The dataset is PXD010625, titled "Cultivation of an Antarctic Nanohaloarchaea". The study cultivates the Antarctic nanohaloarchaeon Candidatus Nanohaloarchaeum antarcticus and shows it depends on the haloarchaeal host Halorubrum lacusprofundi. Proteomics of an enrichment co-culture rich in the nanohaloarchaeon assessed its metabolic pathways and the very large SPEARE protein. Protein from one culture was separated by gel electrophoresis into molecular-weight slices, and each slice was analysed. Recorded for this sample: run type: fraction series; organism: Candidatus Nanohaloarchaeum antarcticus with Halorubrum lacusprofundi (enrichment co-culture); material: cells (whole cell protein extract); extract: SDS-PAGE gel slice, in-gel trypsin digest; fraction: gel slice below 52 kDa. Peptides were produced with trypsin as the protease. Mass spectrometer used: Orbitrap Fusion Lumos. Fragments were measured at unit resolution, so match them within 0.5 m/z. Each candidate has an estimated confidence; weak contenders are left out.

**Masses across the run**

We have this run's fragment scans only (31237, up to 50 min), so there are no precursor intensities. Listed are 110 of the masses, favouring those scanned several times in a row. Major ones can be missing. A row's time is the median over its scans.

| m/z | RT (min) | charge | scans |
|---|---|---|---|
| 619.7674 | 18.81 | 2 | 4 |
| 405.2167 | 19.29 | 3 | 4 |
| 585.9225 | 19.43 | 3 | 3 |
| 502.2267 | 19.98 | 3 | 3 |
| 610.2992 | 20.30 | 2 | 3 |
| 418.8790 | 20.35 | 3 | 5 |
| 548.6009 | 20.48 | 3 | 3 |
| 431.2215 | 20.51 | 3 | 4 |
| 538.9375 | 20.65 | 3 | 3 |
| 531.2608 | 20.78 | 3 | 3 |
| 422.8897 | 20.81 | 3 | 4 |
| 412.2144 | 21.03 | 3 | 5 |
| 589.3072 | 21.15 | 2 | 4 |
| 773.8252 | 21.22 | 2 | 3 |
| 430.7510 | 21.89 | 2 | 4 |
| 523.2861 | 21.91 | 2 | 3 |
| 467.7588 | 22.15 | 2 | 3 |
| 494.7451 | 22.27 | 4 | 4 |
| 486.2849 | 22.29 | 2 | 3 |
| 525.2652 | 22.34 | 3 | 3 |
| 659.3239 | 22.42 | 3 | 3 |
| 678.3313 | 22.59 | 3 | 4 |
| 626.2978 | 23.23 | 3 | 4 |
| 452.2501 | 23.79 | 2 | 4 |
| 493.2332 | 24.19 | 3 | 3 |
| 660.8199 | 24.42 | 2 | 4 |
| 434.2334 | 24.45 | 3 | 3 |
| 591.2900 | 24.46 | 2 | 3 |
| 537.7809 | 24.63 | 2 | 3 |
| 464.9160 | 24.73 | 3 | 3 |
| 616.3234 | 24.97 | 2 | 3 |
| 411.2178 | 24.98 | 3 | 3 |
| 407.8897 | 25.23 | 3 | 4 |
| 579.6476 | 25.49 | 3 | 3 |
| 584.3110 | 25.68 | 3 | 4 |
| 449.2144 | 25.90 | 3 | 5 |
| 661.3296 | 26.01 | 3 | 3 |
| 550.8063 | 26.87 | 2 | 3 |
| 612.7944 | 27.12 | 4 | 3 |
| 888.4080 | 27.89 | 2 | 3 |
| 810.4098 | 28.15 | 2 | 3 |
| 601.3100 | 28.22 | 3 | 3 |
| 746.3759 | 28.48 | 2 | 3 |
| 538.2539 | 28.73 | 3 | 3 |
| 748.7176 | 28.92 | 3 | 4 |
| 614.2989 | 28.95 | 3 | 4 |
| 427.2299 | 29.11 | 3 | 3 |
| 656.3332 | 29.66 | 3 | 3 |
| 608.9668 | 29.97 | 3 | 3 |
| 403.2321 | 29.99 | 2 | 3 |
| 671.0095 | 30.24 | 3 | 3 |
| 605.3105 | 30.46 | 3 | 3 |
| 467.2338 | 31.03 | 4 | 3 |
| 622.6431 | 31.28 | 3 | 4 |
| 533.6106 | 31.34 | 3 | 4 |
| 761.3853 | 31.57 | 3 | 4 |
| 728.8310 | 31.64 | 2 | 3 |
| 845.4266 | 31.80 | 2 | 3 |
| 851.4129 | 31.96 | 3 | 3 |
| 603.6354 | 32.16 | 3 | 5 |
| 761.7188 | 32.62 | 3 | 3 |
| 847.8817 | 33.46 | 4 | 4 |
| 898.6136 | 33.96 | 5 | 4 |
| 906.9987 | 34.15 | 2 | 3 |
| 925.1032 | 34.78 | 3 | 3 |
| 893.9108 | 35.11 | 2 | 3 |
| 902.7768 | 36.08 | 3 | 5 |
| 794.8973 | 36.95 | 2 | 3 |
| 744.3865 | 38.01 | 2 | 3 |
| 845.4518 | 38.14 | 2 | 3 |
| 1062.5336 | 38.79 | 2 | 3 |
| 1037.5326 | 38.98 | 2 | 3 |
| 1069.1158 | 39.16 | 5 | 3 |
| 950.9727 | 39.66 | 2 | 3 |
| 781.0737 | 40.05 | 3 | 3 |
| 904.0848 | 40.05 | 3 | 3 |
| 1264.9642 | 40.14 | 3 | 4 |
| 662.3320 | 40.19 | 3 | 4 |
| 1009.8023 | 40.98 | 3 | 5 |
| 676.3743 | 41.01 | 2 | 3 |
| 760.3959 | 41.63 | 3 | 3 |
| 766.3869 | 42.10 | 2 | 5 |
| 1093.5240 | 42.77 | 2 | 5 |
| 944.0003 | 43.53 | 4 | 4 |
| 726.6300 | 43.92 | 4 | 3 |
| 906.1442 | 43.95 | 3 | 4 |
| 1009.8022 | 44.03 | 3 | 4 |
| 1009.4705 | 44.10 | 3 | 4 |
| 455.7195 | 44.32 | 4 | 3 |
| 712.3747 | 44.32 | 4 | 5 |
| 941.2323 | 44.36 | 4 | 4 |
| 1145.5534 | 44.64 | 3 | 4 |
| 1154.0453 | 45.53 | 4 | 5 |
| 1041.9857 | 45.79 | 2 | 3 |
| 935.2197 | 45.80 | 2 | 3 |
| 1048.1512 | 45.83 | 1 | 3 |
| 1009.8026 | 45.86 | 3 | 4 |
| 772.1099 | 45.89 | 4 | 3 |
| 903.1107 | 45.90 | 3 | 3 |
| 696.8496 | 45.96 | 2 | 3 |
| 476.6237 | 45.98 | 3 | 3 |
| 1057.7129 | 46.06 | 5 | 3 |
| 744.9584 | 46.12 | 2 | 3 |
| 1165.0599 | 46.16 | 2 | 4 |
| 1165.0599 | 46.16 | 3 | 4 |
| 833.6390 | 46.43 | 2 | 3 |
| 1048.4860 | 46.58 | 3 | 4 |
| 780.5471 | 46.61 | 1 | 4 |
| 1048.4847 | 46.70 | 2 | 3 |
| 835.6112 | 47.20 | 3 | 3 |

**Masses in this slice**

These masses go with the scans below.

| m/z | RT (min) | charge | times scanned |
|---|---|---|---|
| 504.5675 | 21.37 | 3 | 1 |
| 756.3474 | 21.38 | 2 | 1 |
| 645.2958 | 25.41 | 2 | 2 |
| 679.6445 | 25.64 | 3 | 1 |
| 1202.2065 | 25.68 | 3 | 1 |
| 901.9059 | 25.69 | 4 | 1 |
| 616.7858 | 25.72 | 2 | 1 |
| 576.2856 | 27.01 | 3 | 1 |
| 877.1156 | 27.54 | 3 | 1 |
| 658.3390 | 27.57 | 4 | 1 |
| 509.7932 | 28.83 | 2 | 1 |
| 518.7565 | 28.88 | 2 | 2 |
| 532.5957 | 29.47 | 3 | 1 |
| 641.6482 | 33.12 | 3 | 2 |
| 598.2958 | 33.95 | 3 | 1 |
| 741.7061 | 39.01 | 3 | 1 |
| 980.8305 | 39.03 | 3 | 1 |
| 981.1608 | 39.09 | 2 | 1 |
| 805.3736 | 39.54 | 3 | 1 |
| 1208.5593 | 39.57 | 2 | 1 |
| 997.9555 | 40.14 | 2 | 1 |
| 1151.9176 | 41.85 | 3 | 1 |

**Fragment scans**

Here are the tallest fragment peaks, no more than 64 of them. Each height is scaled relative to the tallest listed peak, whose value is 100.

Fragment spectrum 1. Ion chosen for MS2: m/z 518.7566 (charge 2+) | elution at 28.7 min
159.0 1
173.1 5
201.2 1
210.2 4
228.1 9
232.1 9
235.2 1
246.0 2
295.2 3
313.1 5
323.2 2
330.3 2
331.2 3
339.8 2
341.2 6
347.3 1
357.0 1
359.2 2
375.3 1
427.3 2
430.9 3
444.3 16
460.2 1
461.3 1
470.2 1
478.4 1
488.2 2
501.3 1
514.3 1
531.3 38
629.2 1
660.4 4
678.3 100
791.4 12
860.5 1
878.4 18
Best match: GTSLFSPDGR, probability 0.99
Fragment matches: 228.1: b3-18, 232.1: y2, 246.0: b3, 331.2: a4, 341.2: b4-18, 359.2: b4, 427.3: y4-17, 430.9: y8-18^2+, 444.3: y4, 531.3: y5, 660.4: y6-18, 678.3: y6, 791.4: y7, 878.4: y8

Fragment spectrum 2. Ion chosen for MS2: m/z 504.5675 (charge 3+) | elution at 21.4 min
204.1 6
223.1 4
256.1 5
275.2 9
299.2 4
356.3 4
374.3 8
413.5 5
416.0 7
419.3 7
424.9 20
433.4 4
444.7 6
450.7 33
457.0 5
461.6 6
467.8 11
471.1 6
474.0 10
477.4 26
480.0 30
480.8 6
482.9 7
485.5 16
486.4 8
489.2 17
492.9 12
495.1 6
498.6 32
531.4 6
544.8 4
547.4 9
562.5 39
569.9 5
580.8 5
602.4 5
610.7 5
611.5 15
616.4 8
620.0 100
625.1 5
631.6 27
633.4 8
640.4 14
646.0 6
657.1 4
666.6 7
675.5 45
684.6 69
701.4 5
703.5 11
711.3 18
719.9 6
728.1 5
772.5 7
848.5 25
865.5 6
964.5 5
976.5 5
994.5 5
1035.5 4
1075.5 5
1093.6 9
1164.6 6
Best match: GSEDFQHAHEVAGK, probability 0.99
Fragment matches: 204.1: y2, 256.1: b3-18, 275.2: y3, 374.3: y4, 424.9: y8^2+, 480.0: y9-18^2+ or y13-18^3+, 489.2: y9^2+, 498.6: precursor-18^3+, 562.5: y10^2+, 569.9: b10^2+, 620.0: y11^2+, 640.4: y6, 675.5: y12-18^2+, 684.6: y12^2+, 711.3: y7, 728.1: y13^2+, 848.5: y8, 976.5: y9

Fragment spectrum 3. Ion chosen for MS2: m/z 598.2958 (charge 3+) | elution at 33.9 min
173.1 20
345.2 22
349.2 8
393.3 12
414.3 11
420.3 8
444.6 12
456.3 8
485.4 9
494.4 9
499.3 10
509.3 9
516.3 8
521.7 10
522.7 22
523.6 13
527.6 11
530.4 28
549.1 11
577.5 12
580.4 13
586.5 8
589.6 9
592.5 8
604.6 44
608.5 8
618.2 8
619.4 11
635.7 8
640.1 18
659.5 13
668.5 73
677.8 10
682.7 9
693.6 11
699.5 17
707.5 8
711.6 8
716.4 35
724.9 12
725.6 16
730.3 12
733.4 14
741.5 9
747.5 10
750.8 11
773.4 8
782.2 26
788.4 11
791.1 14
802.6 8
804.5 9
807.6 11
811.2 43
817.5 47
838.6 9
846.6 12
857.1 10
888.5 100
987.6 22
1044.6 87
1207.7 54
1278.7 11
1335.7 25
Best match: TAGDIGAYGVATWHAFR, probability 0.99
Fragment matches: 173.1: b2, 345.2: b4, 349.2: y9^3+, 393.3: y3, 494.4: y8^2+, 530.4: y4, 592.5: precursor-18^3+, 604.6: y10^2+, 640.1: y11^2+, 659.5: y12-18^2+, 668.5: y12^2+, 716.4: y5, 724.9: y13^2+, 773.4: y14-18^2+, 788.4: b9-18, 811.2: y15^2+, 817.5: y6, 846.6: y16^2+, 888.5: y7, 987.6: y8, 1044.6: y9, 1207.7: y10, 1278.7: y11, 1335.7: y12

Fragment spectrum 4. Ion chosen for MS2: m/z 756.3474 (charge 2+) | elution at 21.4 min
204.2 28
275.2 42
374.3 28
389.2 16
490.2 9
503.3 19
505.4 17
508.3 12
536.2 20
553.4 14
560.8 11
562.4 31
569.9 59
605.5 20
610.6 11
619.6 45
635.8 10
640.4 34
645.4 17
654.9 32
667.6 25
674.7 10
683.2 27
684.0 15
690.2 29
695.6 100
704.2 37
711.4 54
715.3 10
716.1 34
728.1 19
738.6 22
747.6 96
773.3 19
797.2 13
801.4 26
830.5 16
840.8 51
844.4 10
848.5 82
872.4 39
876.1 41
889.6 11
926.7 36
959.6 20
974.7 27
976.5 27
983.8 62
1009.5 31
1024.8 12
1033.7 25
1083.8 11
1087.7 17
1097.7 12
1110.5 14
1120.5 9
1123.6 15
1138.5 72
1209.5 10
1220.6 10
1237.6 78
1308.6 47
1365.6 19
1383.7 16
The same neutral mass as scan 2, in a different charge state and at about the same time. Shared peaks include that scan's y3, y4, y6, y7, y8, y9, y10^2+ and y13^2+.
Best match: GSEDFQHAHEVAGK, probability 0.99
Fragment matches: 204.2: y2, 275.2: y3, 374.3: y4, 389.2: b4, 503.3: y5, 505.4: b9^2+, 508.3: a5, 536.2: b5, 562.4: y10^2+, 569.9: b10^2+, 640.4: y6, 654.9: b12^2+, 711.4: y7, 728.1: y13^2+, 747.6: precursor-18^2+, 801.4: b7, 844.4: a8, 848.5: y8, 872.4: b8, 976.5: y9, 1009.5: b9, 1110.5: a10, 1120.5: b10-18, 1123.6: y10, 1138.5: b10, 1209.5: a11, 1220.6: y11-18, 1237.6: b11, 1308.6: b12, 1365.6: b13

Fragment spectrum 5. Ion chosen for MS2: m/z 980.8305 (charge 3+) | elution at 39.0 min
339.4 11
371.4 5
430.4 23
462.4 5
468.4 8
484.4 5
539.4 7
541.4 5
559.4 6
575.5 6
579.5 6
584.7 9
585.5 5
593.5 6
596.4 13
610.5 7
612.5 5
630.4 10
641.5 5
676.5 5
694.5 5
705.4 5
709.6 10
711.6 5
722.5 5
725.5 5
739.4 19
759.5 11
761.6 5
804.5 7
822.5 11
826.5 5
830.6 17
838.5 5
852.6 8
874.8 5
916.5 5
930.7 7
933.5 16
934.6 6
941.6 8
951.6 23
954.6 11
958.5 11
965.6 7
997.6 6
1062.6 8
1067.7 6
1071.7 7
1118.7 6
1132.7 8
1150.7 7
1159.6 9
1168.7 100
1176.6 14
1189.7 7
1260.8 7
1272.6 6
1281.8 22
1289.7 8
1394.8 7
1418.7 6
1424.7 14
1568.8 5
Best match: FVNTMTQEPQIEQLLPLQAEAEPEGK, probability 0.99
Fragment matches: 430.4: y4, 462.4: b4, 541.4: y5-18, 559.4: y5, 575.5: b5-18, 593.5: b5, 612.5: y6-18, 630.4: y6, 641.5: y12^2+, 694.5: b6, 759.5: y7, 804.5: b7-18, 822.5: b7, 826.5: y15^2+, 830.6: y8 or b14^2+, 933.5: b8-18, 951.6: b8, 958.5: y9, 1071.7: y10, 1150.7: y11-18, 1159.6: b10-17, 1168.7: y11, 1176.6: b10, 1272.6: b11-17, 1281.8: y12, 1289.7: b11, 1394.8: y13, 1418.7: b12

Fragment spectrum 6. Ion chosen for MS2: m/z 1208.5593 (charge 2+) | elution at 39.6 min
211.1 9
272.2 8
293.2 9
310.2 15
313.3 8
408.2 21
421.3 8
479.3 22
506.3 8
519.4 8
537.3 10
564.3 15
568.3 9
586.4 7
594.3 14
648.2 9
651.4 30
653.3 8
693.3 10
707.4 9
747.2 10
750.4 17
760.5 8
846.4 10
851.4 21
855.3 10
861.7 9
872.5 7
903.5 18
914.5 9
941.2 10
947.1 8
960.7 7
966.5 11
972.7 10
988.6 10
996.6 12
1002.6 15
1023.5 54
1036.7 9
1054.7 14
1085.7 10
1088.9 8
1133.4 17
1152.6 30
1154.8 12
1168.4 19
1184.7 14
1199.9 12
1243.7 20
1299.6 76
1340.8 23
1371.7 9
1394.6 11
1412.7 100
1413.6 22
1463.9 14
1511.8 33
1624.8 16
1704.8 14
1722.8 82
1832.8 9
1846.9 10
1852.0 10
Best match: GVDYEEPLVLFEGDTVGDAC(+57.02)TK via the M+2 peak, probability 0.99
Fragment matches: 272.2: b3, 408.2: y3, 479.3: y4, 564.3: b5, 594.3: y5, 651.4: y6, 693.3: b6, 750.4: y7, 851.4: y8, 861.7: y16^2+, 903.5: b8, 966.5: y9, 1002.6: b9, 1023.5: y10, 1152.6: y11, 1299.6: y12, 1394.6: y13-18, 1412.7: y13, 1413.6: y13 isotope, 1511.8: y14, 1624.8: y15, 1704.8: y16-17

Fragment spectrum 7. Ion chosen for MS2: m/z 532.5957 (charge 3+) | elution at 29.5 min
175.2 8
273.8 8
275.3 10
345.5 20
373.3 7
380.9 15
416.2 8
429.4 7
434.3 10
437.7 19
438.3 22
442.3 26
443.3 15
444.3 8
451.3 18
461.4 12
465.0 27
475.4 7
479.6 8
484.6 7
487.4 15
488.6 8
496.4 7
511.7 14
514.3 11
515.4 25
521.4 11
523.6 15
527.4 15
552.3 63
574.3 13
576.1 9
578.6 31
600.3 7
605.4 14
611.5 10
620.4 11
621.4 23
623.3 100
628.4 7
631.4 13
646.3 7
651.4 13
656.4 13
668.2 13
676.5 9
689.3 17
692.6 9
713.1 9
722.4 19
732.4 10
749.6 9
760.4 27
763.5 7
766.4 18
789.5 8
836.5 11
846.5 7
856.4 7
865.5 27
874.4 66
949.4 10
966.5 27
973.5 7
Best match: HHWIDANVATFER, probability 0.99
Fragment matches: 175.2: y1, 275.3: b2, 345.5: b5^2+, 380.9: b6^2+, 434.3: y3-17, 437.7: b7^2+, 451.3: y3, 461.4: b3, 487.4: b8^2+, 511.7: y9^2+, 552.3: y4, 574.3: b4, 605.4: y5-18, 623.3: y5, 689.3: b5, 722.4: y6, 760.4: b6, 836.5: y7, 856.4: b7-18, 874.4: b7, 973.5: b8

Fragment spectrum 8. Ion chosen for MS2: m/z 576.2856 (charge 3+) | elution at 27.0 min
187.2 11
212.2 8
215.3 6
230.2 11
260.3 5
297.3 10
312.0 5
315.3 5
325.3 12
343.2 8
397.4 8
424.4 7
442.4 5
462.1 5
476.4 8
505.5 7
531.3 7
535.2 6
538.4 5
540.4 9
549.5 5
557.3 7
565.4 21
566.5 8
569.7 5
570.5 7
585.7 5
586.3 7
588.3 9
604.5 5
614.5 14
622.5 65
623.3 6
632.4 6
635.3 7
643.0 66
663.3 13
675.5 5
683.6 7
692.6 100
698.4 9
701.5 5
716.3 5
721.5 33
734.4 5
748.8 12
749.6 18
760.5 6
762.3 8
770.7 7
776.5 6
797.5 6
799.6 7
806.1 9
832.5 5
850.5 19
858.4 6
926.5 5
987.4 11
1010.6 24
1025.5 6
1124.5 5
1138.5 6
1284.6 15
Best match: GATIVGGC(+57.02)C(+57.02)EVGPAHIK via the M+1 peak, probability 0.99
Fragment matches: 212.2: b3-18, 230.2: b3, 260.3: y2, 315.3: a4, 325.3: b4-18, 343.2: b4, 397.4: y3, 424.4: b5-18, 442.4: b5, 538.4: b7-18, 565.4: y5, 566.5: y5 isotope, 614.5: y11^2+, 622.5: y6, 623.3: y6 isotope, 643.0: y12^2+, 692.6: y13^2+, 698.4: b8-18, 716.3: b8, 721.5: y7, 748.8: y14^2+, 799.6: y15^2+, 832.5: y8-18, 850.5: y8, 858.4: b9-18, 987.4: b10-18, 1010.6: y9, 1284.6: y12

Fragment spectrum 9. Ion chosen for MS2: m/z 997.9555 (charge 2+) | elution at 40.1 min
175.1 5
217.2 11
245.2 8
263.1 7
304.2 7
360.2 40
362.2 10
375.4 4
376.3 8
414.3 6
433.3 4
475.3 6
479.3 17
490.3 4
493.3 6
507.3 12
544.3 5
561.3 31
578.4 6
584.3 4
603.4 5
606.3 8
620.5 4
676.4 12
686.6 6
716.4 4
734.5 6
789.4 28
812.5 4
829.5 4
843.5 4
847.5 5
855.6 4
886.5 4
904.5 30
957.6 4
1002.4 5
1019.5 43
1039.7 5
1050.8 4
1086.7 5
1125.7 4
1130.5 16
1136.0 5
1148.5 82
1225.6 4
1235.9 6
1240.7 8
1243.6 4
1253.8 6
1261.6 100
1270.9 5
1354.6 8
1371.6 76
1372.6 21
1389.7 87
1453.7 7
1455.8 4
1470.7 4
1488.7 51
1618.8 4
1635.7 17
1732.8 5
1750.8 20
Best match: MLDFVQLEDDLDQEER, probability 0.99
Fragment matches: 175.1: y1, 217.2: a2, 245.2: b2, 304.2: y2, 360.2: b3, 433.3: y3, 479.3: a4, 507.3: b4, 544.3: y4-17, 561.3: y4, 578.4: a5, 606.3: b5, 676.4: y5, 716.4: b6-18, 734.5: b6, 789.4: y6, 829.5: b7-18, 847.5: b7, 886.5: y7-18, 904.5: y7, 1002.4: y8-17, 1019.5: y8, 1130.5: y9-18, 1148.5: y9, 1243.6: y10-18, 1261.6: y10, 1371.6: y11-18, 1389.7: y11, 1470.7: y12-18, 1488.7: y12, 1618.8: y13-17, 1635.7: y13, 1732.8: y14-18, 1750.8: y14

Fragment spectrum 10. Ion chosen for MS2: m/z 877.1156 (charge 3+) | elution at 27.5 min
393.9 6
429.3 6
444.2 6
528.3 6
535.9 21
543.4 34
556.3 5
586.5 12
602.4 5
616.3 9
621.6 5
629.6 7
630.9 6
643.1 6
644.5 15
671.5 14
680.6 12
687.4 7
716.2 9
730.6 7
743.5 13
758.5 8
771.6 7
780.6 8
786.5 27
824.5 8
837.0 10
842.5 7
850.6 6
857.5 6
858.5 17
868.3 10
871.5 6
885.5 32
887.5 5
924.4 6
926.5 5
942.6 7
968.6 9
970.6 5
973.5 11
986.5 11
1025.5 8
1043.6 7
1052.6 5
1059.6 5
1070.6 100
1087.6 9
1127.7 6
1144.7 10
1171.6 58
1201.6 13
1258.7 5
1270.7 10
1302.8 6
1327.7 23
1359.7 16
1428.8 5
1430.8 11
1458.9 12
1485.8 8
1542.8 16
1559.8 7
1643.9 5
Best match: RKDTDAVVTTGGTGVTPDDVTPEAVK, probability 0.99
Fragment matches: 393.9: b7^2+, 535.9: y10^2+, 543.4: y5, 586.5: y11^2+, 616.3: b5, 643.1: b13-18^2+, 644.5: y6, 671.5: b14-18^2+, 680.6: b14^2+, 687.4: b6, 743.5: y7, 758.5: a7, 780.6: b16^2+, 786.5: b7, 857.5: a8, 858.5: y8, 885.5: b8, 968.6: b9-18, 973.5: y9, 986.5: b9, 1052.6: y10-18, 1059.6: a10, 1070.6: y10, 1087.6: b10, 1127.7: b11-17, 1144.7: b11, 1171.6: y11, 1201.6: b12, 1270.7: y12, 1302.8: b13, 1327.7: y13, 1359.7: b14, 1428.8: y14, 1430.8: a15, 1458.9: b15, 1485.8: y15, 1542.8: y16, 1559.8: b16, 1643.9: y17

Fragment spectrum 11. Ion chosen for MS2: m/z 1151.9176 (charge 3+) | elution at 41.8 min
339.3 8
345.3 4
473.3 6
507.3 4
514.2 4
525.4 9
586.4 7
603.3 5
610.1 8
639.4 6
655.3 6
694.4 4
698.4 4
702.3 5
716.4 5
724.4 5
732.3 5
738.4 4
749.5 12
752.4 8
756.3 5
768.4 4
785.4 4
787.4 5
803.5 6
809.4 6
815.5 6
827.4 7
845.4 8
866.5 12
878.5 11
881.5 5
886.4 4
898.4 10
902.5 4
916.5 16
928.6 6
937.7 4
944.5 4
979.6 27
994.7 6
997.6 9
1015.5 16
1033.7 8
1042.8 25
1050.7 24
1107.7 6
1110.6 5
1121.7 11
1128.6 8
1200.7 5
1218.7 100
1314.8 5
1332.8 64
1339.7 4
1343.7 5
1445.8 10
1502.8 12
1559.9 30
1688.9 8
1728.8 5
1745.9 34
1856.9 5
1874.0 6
Best match: EAIDDETAAVILEPLQGEGGINPAATEYLQAVR, probability 0.99
Fragment matches: 345.3: y3, 473.3: y4, 586.4: y5, 610.1: y11^2+, 655.3: b6-18, 749.5: y6, 756.3: b7-18, 827.4: b8-18, 845.4: b8, 878.5: y7, 898.4: b9-18, 916.5: b9, 928.6: y18-18^2+, 937.7: y18^2+, 979.6: y8, 997.6: b10-18, 1015.5: b10, 1042.8: y20^2+, 1050.7: y9, 1110.6: b11-18, 1121.7: y10, 1128.6: b11, 1200.7: y11-18, 1218.7: y11, 1314.8: y12-18, 1332.8: y12, 1445.8: y13, 1502.8: y14, 1559.9: y15, 1688.9: y16, 1745.9: y17, 1856.9: y18-17, 1874.0: y18

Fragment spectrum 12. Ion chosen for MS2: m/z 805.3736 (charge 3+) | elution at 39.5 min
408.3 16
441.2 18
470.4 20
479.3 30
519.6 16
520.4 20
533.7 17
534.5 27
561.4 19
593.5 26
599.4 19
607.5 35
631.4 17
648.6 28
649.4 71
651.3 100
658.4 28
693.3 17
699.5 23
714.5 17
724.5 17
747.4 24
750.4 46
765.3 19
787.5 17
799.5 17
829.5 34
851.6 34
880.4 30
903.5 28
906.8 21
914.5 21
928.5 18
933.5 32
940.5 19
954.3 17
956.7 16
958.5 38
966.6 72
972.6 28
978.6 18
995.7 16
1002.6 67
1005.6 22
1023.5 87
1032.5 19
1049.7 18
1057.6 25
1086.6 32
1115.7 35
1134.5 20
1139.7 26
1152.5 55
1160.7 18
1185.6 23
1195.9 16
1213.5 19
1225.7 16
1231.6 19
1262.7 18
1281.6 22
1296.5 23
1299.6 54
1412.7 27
Best match: GVDYEEPLVLFEGDTVGDAC(+57.02)TK, probability 0.99
Fragment matches: 408.3: y3, 479.3: y4, 651.3: y6, 693.3: b6, 750.4: y7, 799.5: precursor-18^3+, 851.6: y8, 903.5: b8, 966.6: y9, 1002.6: b9, 1023.5: y10, 1115.7: b10, 1134.5: b21^2+ or y11-18, 1152.5: y11, 1262.7: b11, 1281.6: y12-18, 1299.6: y12, 1412.7: y13

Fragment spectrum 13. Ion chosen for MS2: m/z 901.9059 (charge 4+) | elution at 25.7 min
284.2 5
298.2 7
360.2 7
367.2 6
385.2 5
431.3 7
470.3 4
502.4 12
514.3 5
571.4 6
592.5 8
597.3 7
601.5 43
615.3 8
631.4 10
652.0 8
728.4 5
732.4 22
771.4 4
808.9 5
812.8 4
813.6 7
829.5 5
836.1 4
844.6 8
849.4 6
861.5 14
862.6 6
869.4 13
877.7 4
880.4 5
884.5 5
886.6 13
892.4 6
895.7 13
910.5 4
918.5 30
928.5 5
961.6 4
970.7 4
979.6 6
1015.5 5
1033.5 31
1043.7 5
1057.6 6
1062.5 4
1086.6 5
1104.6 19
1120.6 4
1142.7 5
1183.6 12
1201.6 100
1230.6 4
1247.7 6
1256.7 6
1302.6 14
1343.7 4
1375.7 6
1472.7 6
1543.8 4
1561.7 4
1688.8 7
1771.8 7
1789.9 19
Best match: LDGEGAGGATVEKASESETPAESETPADGETEAAGQR, probability 0.99
Fragment matches: 360.2: y3, 431.3: y4, 502.4: y5, 601.5: y12^2+, 631.4: y6, 652.0: y13^2+, 728.4: b9, 732.4: y7, 829.5: b10, 861.5: y8, 862.6: y8 isotope, 886.6: b19-18^2+, 895.7: b19^2+, 910.5: b11-18, 918.5: y9, 928.5: b11, 970.7: b21-18^2+, 979.6: b21^2+, 1033.5: y10, 1057.6: b12, 1086.6: y11-18, 1104.6: y11, 1183.6: y12-18, 1201.6: y12, 1256.7: b14, 1302.6: y13, 1343.7: b15, 1472.7: b16, 1771.8: b19-18, 1789.9: b19

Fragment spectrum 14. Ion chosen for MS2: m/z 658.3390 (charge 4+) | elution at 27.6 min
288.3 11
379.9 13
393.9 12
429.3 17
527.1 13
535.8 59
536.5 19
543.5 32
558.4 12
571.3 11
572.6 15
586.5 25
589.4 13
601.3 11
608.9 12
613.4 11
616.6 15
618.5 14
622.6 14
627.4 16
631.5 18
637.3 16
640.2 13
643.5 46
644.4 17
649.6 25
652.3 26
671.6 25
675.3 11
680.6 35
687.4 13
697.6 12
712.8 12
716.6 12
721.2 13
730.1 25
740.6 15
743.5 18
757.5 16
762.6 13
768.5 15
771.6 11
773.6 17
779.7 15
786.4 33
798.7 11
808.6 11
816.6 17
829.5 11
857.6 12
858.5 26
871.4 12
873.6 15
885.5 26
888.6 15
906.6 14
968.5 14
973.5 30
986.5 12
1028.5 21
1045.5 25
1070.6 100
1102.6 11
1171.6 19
Best match: RKDTDAVVTTGGTGVTPDDVTPEAVK via the M+1 peak, probability 0.99
Fragment matches: 393.9: b7^2+, 535.8: y10^2+, 543.5: y5, 586.5: y11^2+, 601.3: b12^2+, 627.4: y6-17, 644.4: y6, 680.6: b14^2+, 687.4: b6, 730.1: b15^2+, 743.5: y7, 768.5: b7-18, 786.4: b7, 858.5: y8, 885.5: b8, 973.5: y9, 986.5: b9, 1070.6: y10, 1171.6: y11

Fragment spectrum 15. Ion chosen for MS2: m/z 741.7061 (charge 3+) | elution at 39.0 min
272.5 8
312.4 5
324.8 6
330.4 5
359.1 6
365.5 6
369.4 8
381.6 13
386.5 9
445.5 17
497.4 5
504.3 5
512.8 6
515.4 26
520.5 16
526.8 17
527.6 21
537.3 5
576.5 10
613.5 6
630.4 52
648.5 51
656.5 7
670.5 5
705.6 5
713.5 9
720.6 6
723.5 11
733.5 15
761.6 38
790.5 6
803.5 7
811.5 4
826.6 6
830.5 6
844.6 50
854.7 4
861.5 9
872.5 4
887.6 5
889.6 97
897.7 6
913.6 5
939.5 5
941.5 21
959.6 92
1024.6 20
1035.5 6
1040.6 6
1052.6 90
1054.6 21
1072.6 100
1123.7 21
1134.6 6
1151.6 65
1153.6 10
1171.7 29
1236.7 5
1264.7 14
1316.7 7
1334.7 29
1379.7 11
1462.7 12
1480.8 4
Best match: RTFDQIQYVLDTLDENPR, probability 0.99
Fragment matches: 272.5: y2, 324.8: b5^2+, 381.6: b6^2+, 386.5: y3, 445.5: b7^2+, 497.4: y4-18, 515.4: y4, 520.5: b4, 526.8: b8^2+, 576.5: b9^2+, 630.4: y5, 648.5: b5, 733.5: a6, 761.6: b6, 826.6: y7-18, 844.6: y7, 861.5: a7, 872.5: b7-17, 889.6: b7, 941.5: y8-18, 959.6: y8, 1024.6: a8, 1035.5: b8-17, 1052.6: b8, 1054.6: y9-18, 1072.6: y9, 1134.6: b9-17, 1151.6: b9, 1153.6: y10-18, 1171.7: y10, 1264.7: b10, 1316.7: y11-18, 1334.7: y11, 1379.7: b11, 1462.7: y12, 1480.8: b12

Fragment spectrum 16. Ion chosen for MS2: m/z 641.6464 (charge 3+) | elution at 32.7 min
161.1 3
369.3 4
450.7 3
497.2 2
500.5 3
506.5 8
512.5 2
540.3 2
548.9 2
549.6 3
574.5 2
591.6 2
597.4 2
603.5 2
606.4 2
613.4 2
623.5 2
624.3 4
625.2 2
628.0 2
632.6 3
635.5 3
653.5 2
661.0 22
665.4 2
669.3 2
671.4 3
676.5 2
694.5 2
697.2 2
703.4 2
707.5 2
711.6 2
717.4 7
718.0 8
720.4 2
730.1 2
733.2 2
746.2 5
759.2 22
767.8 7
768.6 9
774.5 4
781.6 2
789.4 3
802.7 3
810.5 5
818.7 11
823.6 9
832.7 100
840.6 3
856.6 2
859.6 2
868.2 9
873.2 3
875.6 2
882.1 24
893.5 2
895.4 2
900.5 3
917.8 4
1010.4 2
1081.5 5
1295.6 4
Best match: RPDYRPDTFGDLTEVAA, probability 0.99
Fragment matches: 161.1: y2, 369.3: b3, 506.5: b13-18^3+, 661.0: b11^2+, 671.4: b5-17, 717.4: b12^2+, 759.2: b13-18^2+, 767.8: b13^2+, 823.6: b14-18^2+, 832.7: b14^2+, 882.1: b15^2+, 900.5: b7, 917.8: b16^2+

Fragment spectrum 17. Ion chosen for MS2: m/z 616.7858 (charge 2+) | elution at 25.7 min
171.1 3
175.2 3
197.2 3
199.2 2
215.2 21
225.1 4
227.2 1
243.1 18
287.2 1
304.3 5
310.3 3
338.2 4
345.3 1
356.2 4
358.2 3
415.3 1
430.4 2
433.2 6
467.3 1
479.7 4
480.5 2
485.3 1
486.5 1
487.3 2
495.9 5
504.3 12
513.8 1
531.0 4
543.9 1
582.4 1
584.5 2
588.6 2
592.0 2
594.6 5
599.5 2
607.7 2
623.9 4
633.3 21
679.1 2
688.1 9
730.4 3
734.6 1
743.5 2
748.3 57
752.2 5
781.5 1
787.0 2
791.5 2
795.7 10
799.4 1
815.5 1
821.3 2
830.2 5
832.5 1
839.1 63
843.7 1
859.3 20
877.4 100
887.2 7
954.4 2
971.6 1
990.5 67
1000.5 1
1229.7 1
Best match: ELIEDEAEER, probability 0.99
Fragment matches: 175.2: y1, 215.2: a2, 225.1: b2-18, 243.1: b2, 304.3: y2, 338.2: b3-18, 356.2: b3, 433.2: y3, 495.9: y8^2+, 504.3: y4, 633.3: y5, 730.4: y6-18, 748.3: y6, 859.3: y7-18, 877.4: y7, 990.5: y8

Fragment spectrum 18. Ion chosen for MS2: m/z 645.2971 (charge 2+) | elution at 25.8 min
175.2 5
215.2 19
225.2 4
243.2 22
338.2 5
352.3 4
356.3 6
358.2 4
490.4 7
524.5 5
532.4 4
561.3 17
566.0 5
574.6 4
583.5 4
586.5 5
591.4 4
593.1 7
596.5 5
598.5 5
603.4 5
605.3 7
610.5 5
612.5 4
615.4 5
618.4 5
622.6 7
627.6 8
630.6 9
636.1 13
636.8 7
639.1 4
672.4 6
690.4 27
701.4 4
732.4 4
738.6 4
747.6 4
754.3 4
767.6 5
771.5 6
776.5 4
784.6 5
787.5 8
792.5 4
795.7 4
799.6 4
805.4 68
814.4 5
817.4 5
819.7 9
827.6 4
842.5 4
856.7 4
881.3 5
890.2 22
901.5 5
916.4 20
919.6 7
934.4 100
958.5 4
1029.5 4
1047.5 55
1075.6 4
Best match: ELIEDEAE(+57.02)ER, probability 0.40; else ELIEDEAEE(+57.02)R, probability 0.35
Localization is not certain.
Fragment matches, taking the likeliest candidate: 175.2: y1, 215.2: a2, 225.2: b2-18, 243.2: b2, 338.2: b3-18, 356.3: b3, 490.4: y3, 561.3: y4, 636.1: precursor-18^2+, 672.4: y5-18, 690.4: y5, 701.4: a6, 787.5: y6-18, 805.4: y6, 916.4: y7-18, 934.4: y7, 958.5: a8, 1029.5: y8-18, 1047.5: y8

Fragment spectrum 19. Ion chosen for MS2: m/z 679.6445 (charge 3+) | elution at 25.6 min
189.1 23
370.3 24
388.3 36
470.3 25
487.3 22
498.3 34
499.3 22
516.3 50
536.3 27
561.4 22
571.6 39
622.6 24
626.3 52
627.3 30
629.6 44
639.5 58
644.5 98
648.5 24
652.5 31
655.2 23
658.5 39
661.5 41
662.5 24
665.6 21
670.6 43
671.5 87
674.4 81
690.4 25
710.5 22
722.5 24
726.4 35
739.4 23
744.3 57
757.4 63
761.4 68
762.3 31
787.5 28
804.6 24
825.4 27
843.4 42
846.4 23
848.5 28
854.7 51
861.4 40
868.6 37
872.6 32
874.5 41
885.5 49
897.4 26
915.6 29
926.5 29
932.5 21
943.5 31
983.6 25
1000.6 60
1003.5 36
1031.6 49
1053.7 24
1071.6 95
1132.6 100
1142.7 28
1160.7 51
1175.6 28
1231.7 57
Best match: not identified

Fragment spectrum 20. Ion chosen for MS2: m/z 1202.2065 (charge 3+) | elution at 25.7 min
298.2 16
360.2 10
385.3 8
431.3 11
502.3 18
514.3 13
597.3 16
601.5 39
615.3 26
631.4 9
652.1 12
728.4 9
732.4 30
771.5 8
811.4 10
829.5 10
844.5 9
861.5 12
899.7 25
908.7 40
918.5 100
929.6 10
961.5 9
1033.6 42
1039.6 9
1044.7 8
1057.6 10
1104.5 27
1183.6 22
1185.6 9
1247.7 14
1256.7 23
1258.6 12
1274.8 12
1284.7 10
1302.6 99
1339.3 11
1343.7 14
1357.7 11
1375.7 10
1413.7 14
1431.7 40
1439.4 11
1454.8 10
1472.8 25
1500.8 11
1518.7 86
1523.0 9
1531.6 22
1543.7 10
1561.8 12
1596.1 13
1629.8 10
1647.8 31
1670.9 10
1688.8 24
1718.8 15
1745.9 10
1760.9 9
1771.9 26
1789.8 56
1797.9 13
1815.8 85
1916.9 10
Same neutral mass as scan 13, at another charge and at about the same time. Shared peaks include that scan's y7, y8, y9, y10, y11, y12^2+, y13 and y13^2+.
Best match: LDGEGAGGATVEKASESETPAESETPADGETEAAGQR, probability 0.99
Fragment matches: 360.2: y3, 431.3: y4, 502.3: y5, 601.5: y12^2+, 631.4: y6, 652.1: y13^2+, 728.4: b9, 732.4: y7, 811.4: b10-18, 829.5: b10, 861.5: y8, 899.7: y18-18^2+, 908.7: y18^2+, 918.5: y9, 1033.6: y10, 1057.6: b12, 1104.5: y11, 1183.6: y12-18, 1185.6: b13, 1256.7: b14, 1274.8: y25^2+, 1284.7: y13-18, 1302.6: y13, 1339.3: y26^2+, 1343.7: b15, 1413.7: y14-18, 1431.7: y14, 1439.4: y28^2+, 1454.8: b16-18, 1472.8: b16, 1500.8: y15-18, 1518.7: y15, 1523.0: y31-18^2+, 1531.6: y31^2+, 1596.1: y33^2+, 1629.8: y16-18, 1647.8: y16, 1688.8: b18 or y35^2+, 1718.8: y17, 1771.9: b19-18, 1789.8: b19, 1797.9: y18-18, 1815.8: y18, 1916.9: y19

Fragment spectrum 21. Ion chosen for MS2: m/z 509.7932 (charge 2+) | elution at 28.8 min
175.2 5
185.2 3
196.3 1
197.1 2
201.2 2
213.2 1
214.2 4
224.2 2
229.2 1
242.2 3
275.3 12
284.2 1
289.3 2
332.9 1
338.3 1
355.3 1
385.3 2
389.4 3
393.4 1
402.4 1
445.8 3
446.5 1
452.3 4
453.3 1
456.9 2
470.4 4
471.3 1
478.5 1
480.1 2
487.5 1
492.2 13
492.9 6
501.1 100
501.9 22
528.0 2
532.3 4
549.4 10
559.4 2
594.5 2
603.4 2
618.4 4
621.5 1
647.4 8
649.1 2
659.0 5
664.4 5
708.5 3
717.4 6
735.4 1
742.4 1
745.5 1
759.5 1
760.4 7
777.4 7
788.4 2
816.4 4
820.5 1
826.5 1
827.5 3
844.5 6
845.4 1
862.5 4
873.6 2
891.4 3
Best match: QLIDFARR, probability 0.90
Fragment matches: 175.2: y1, 214.2: a2, 242.2: b2, 275.3: y4^2+, 389.4: y6^2+, 445.8: y7^2+, 452.3: b4-18, 501.1: precursor-18^2+, 532.3: y4-17, 549.4: y4, 647.4: y5-17, 664.4: y5, 760.4: y6-17, 777.4: y6, 827.5: b7-17, 844.5: b7, 845.4: b7 isotope

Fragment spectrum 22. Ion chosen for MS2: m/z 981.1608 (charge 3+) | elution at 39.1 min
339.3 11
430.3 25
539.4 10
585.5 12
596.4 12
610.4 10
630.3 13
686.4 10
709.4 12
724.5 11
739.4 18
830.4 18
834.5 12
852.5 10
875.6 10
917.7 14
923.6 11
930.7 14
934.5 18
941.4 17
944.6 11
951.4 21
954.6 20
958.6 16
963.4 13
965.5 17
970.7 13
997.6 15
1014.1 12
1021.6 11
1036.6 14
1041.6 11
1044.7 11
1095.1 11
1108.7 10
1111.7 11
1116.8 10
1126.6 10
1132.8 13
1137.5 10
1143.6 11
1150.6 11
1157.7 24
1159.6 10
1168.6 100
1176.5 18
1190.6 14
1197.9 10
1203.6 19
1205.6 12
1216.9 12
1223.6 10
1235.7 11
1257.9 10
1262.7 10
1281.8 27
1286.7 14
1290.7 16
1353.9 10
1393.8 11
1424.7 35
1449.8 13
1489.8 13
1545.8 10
Best match: FVNTMTQEPQIEQLLPLQAEAEPEGK via the M+1 peak, probability 0.90
Fragment matches: 430.3: y4, 630.3: y6, 830.4: y8, 934.5: b8-17, 941.4: y9-17, 951.4: b8, 958.6: y9, 1150.6: y11-18, 1168.6: y11, 1176.5: b10, 1281.8: y12, 1290.7: y23^2+

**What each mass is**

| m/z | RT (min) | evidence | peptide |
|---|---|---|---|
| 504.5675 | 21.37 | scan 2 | GSEDFQHAHEVAGK |
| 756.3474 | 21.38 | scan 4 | GSEDFQHAHEVAGK |
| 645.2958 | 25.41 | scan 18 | ELIEDEAE(+57.02)ER (only a guess) |
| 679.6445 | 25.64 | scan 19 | unassigned |
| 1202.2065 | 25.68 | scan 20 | LDGEGAGGATVEKASESETPAESETPADGETEAAGQR |
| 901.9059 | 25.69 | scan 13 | LDGEGAGGATVEKASESETPAESETPADGETEAAGQR |
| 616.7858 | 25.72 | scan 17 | ELIEDEAEER |
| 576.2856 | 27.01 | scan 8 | GATIVGGC(+57.02)C(+57.02)EVGPAHIK via the M+1 peak |
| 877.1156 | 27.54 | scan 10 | RKDTDAVVTTGGTGVTPDDVTPEAVK |
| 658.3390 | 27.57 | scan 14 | RKDTDAVVTTGGTGVTPDDVTPEAVK via the M+1 peak |
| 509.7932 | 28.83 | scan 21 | QLIDFARR |
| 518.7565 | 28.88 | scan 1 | GTSLFSPDGR |
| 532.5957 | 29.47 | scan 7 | HHWIDANVATFER |
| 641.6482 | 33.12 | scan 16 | RPDYRPDTFGDLTEVAA |
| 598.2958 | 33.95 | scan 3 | TAGDIGAYGVATWHAFR |
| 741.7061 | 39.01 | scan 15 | RTFDQIQYVLDTLDENPR |
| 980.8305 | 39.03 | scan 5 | FVNTMTQEPQIEQLLPLQAEAEPEGK |
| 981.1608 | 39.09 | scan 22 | FVNTMTQEPQIEQLLPLQAEAEPEGK via the M+1 peak |
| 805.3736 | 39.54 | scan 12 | GVDYEEPLVLFEGDTVGDAC(+57.02)TK |
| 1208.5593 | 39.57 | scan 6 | GVDYEEPLVLFEGDTVGDAC(+57.02)TK via the M+2 peak |
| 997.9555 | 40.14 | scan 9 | MLDFVQLEDDLDQEER |
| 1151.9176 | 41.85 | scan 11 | EAIDDETAAVILEPLQGEGGINPAATEYLQAVR |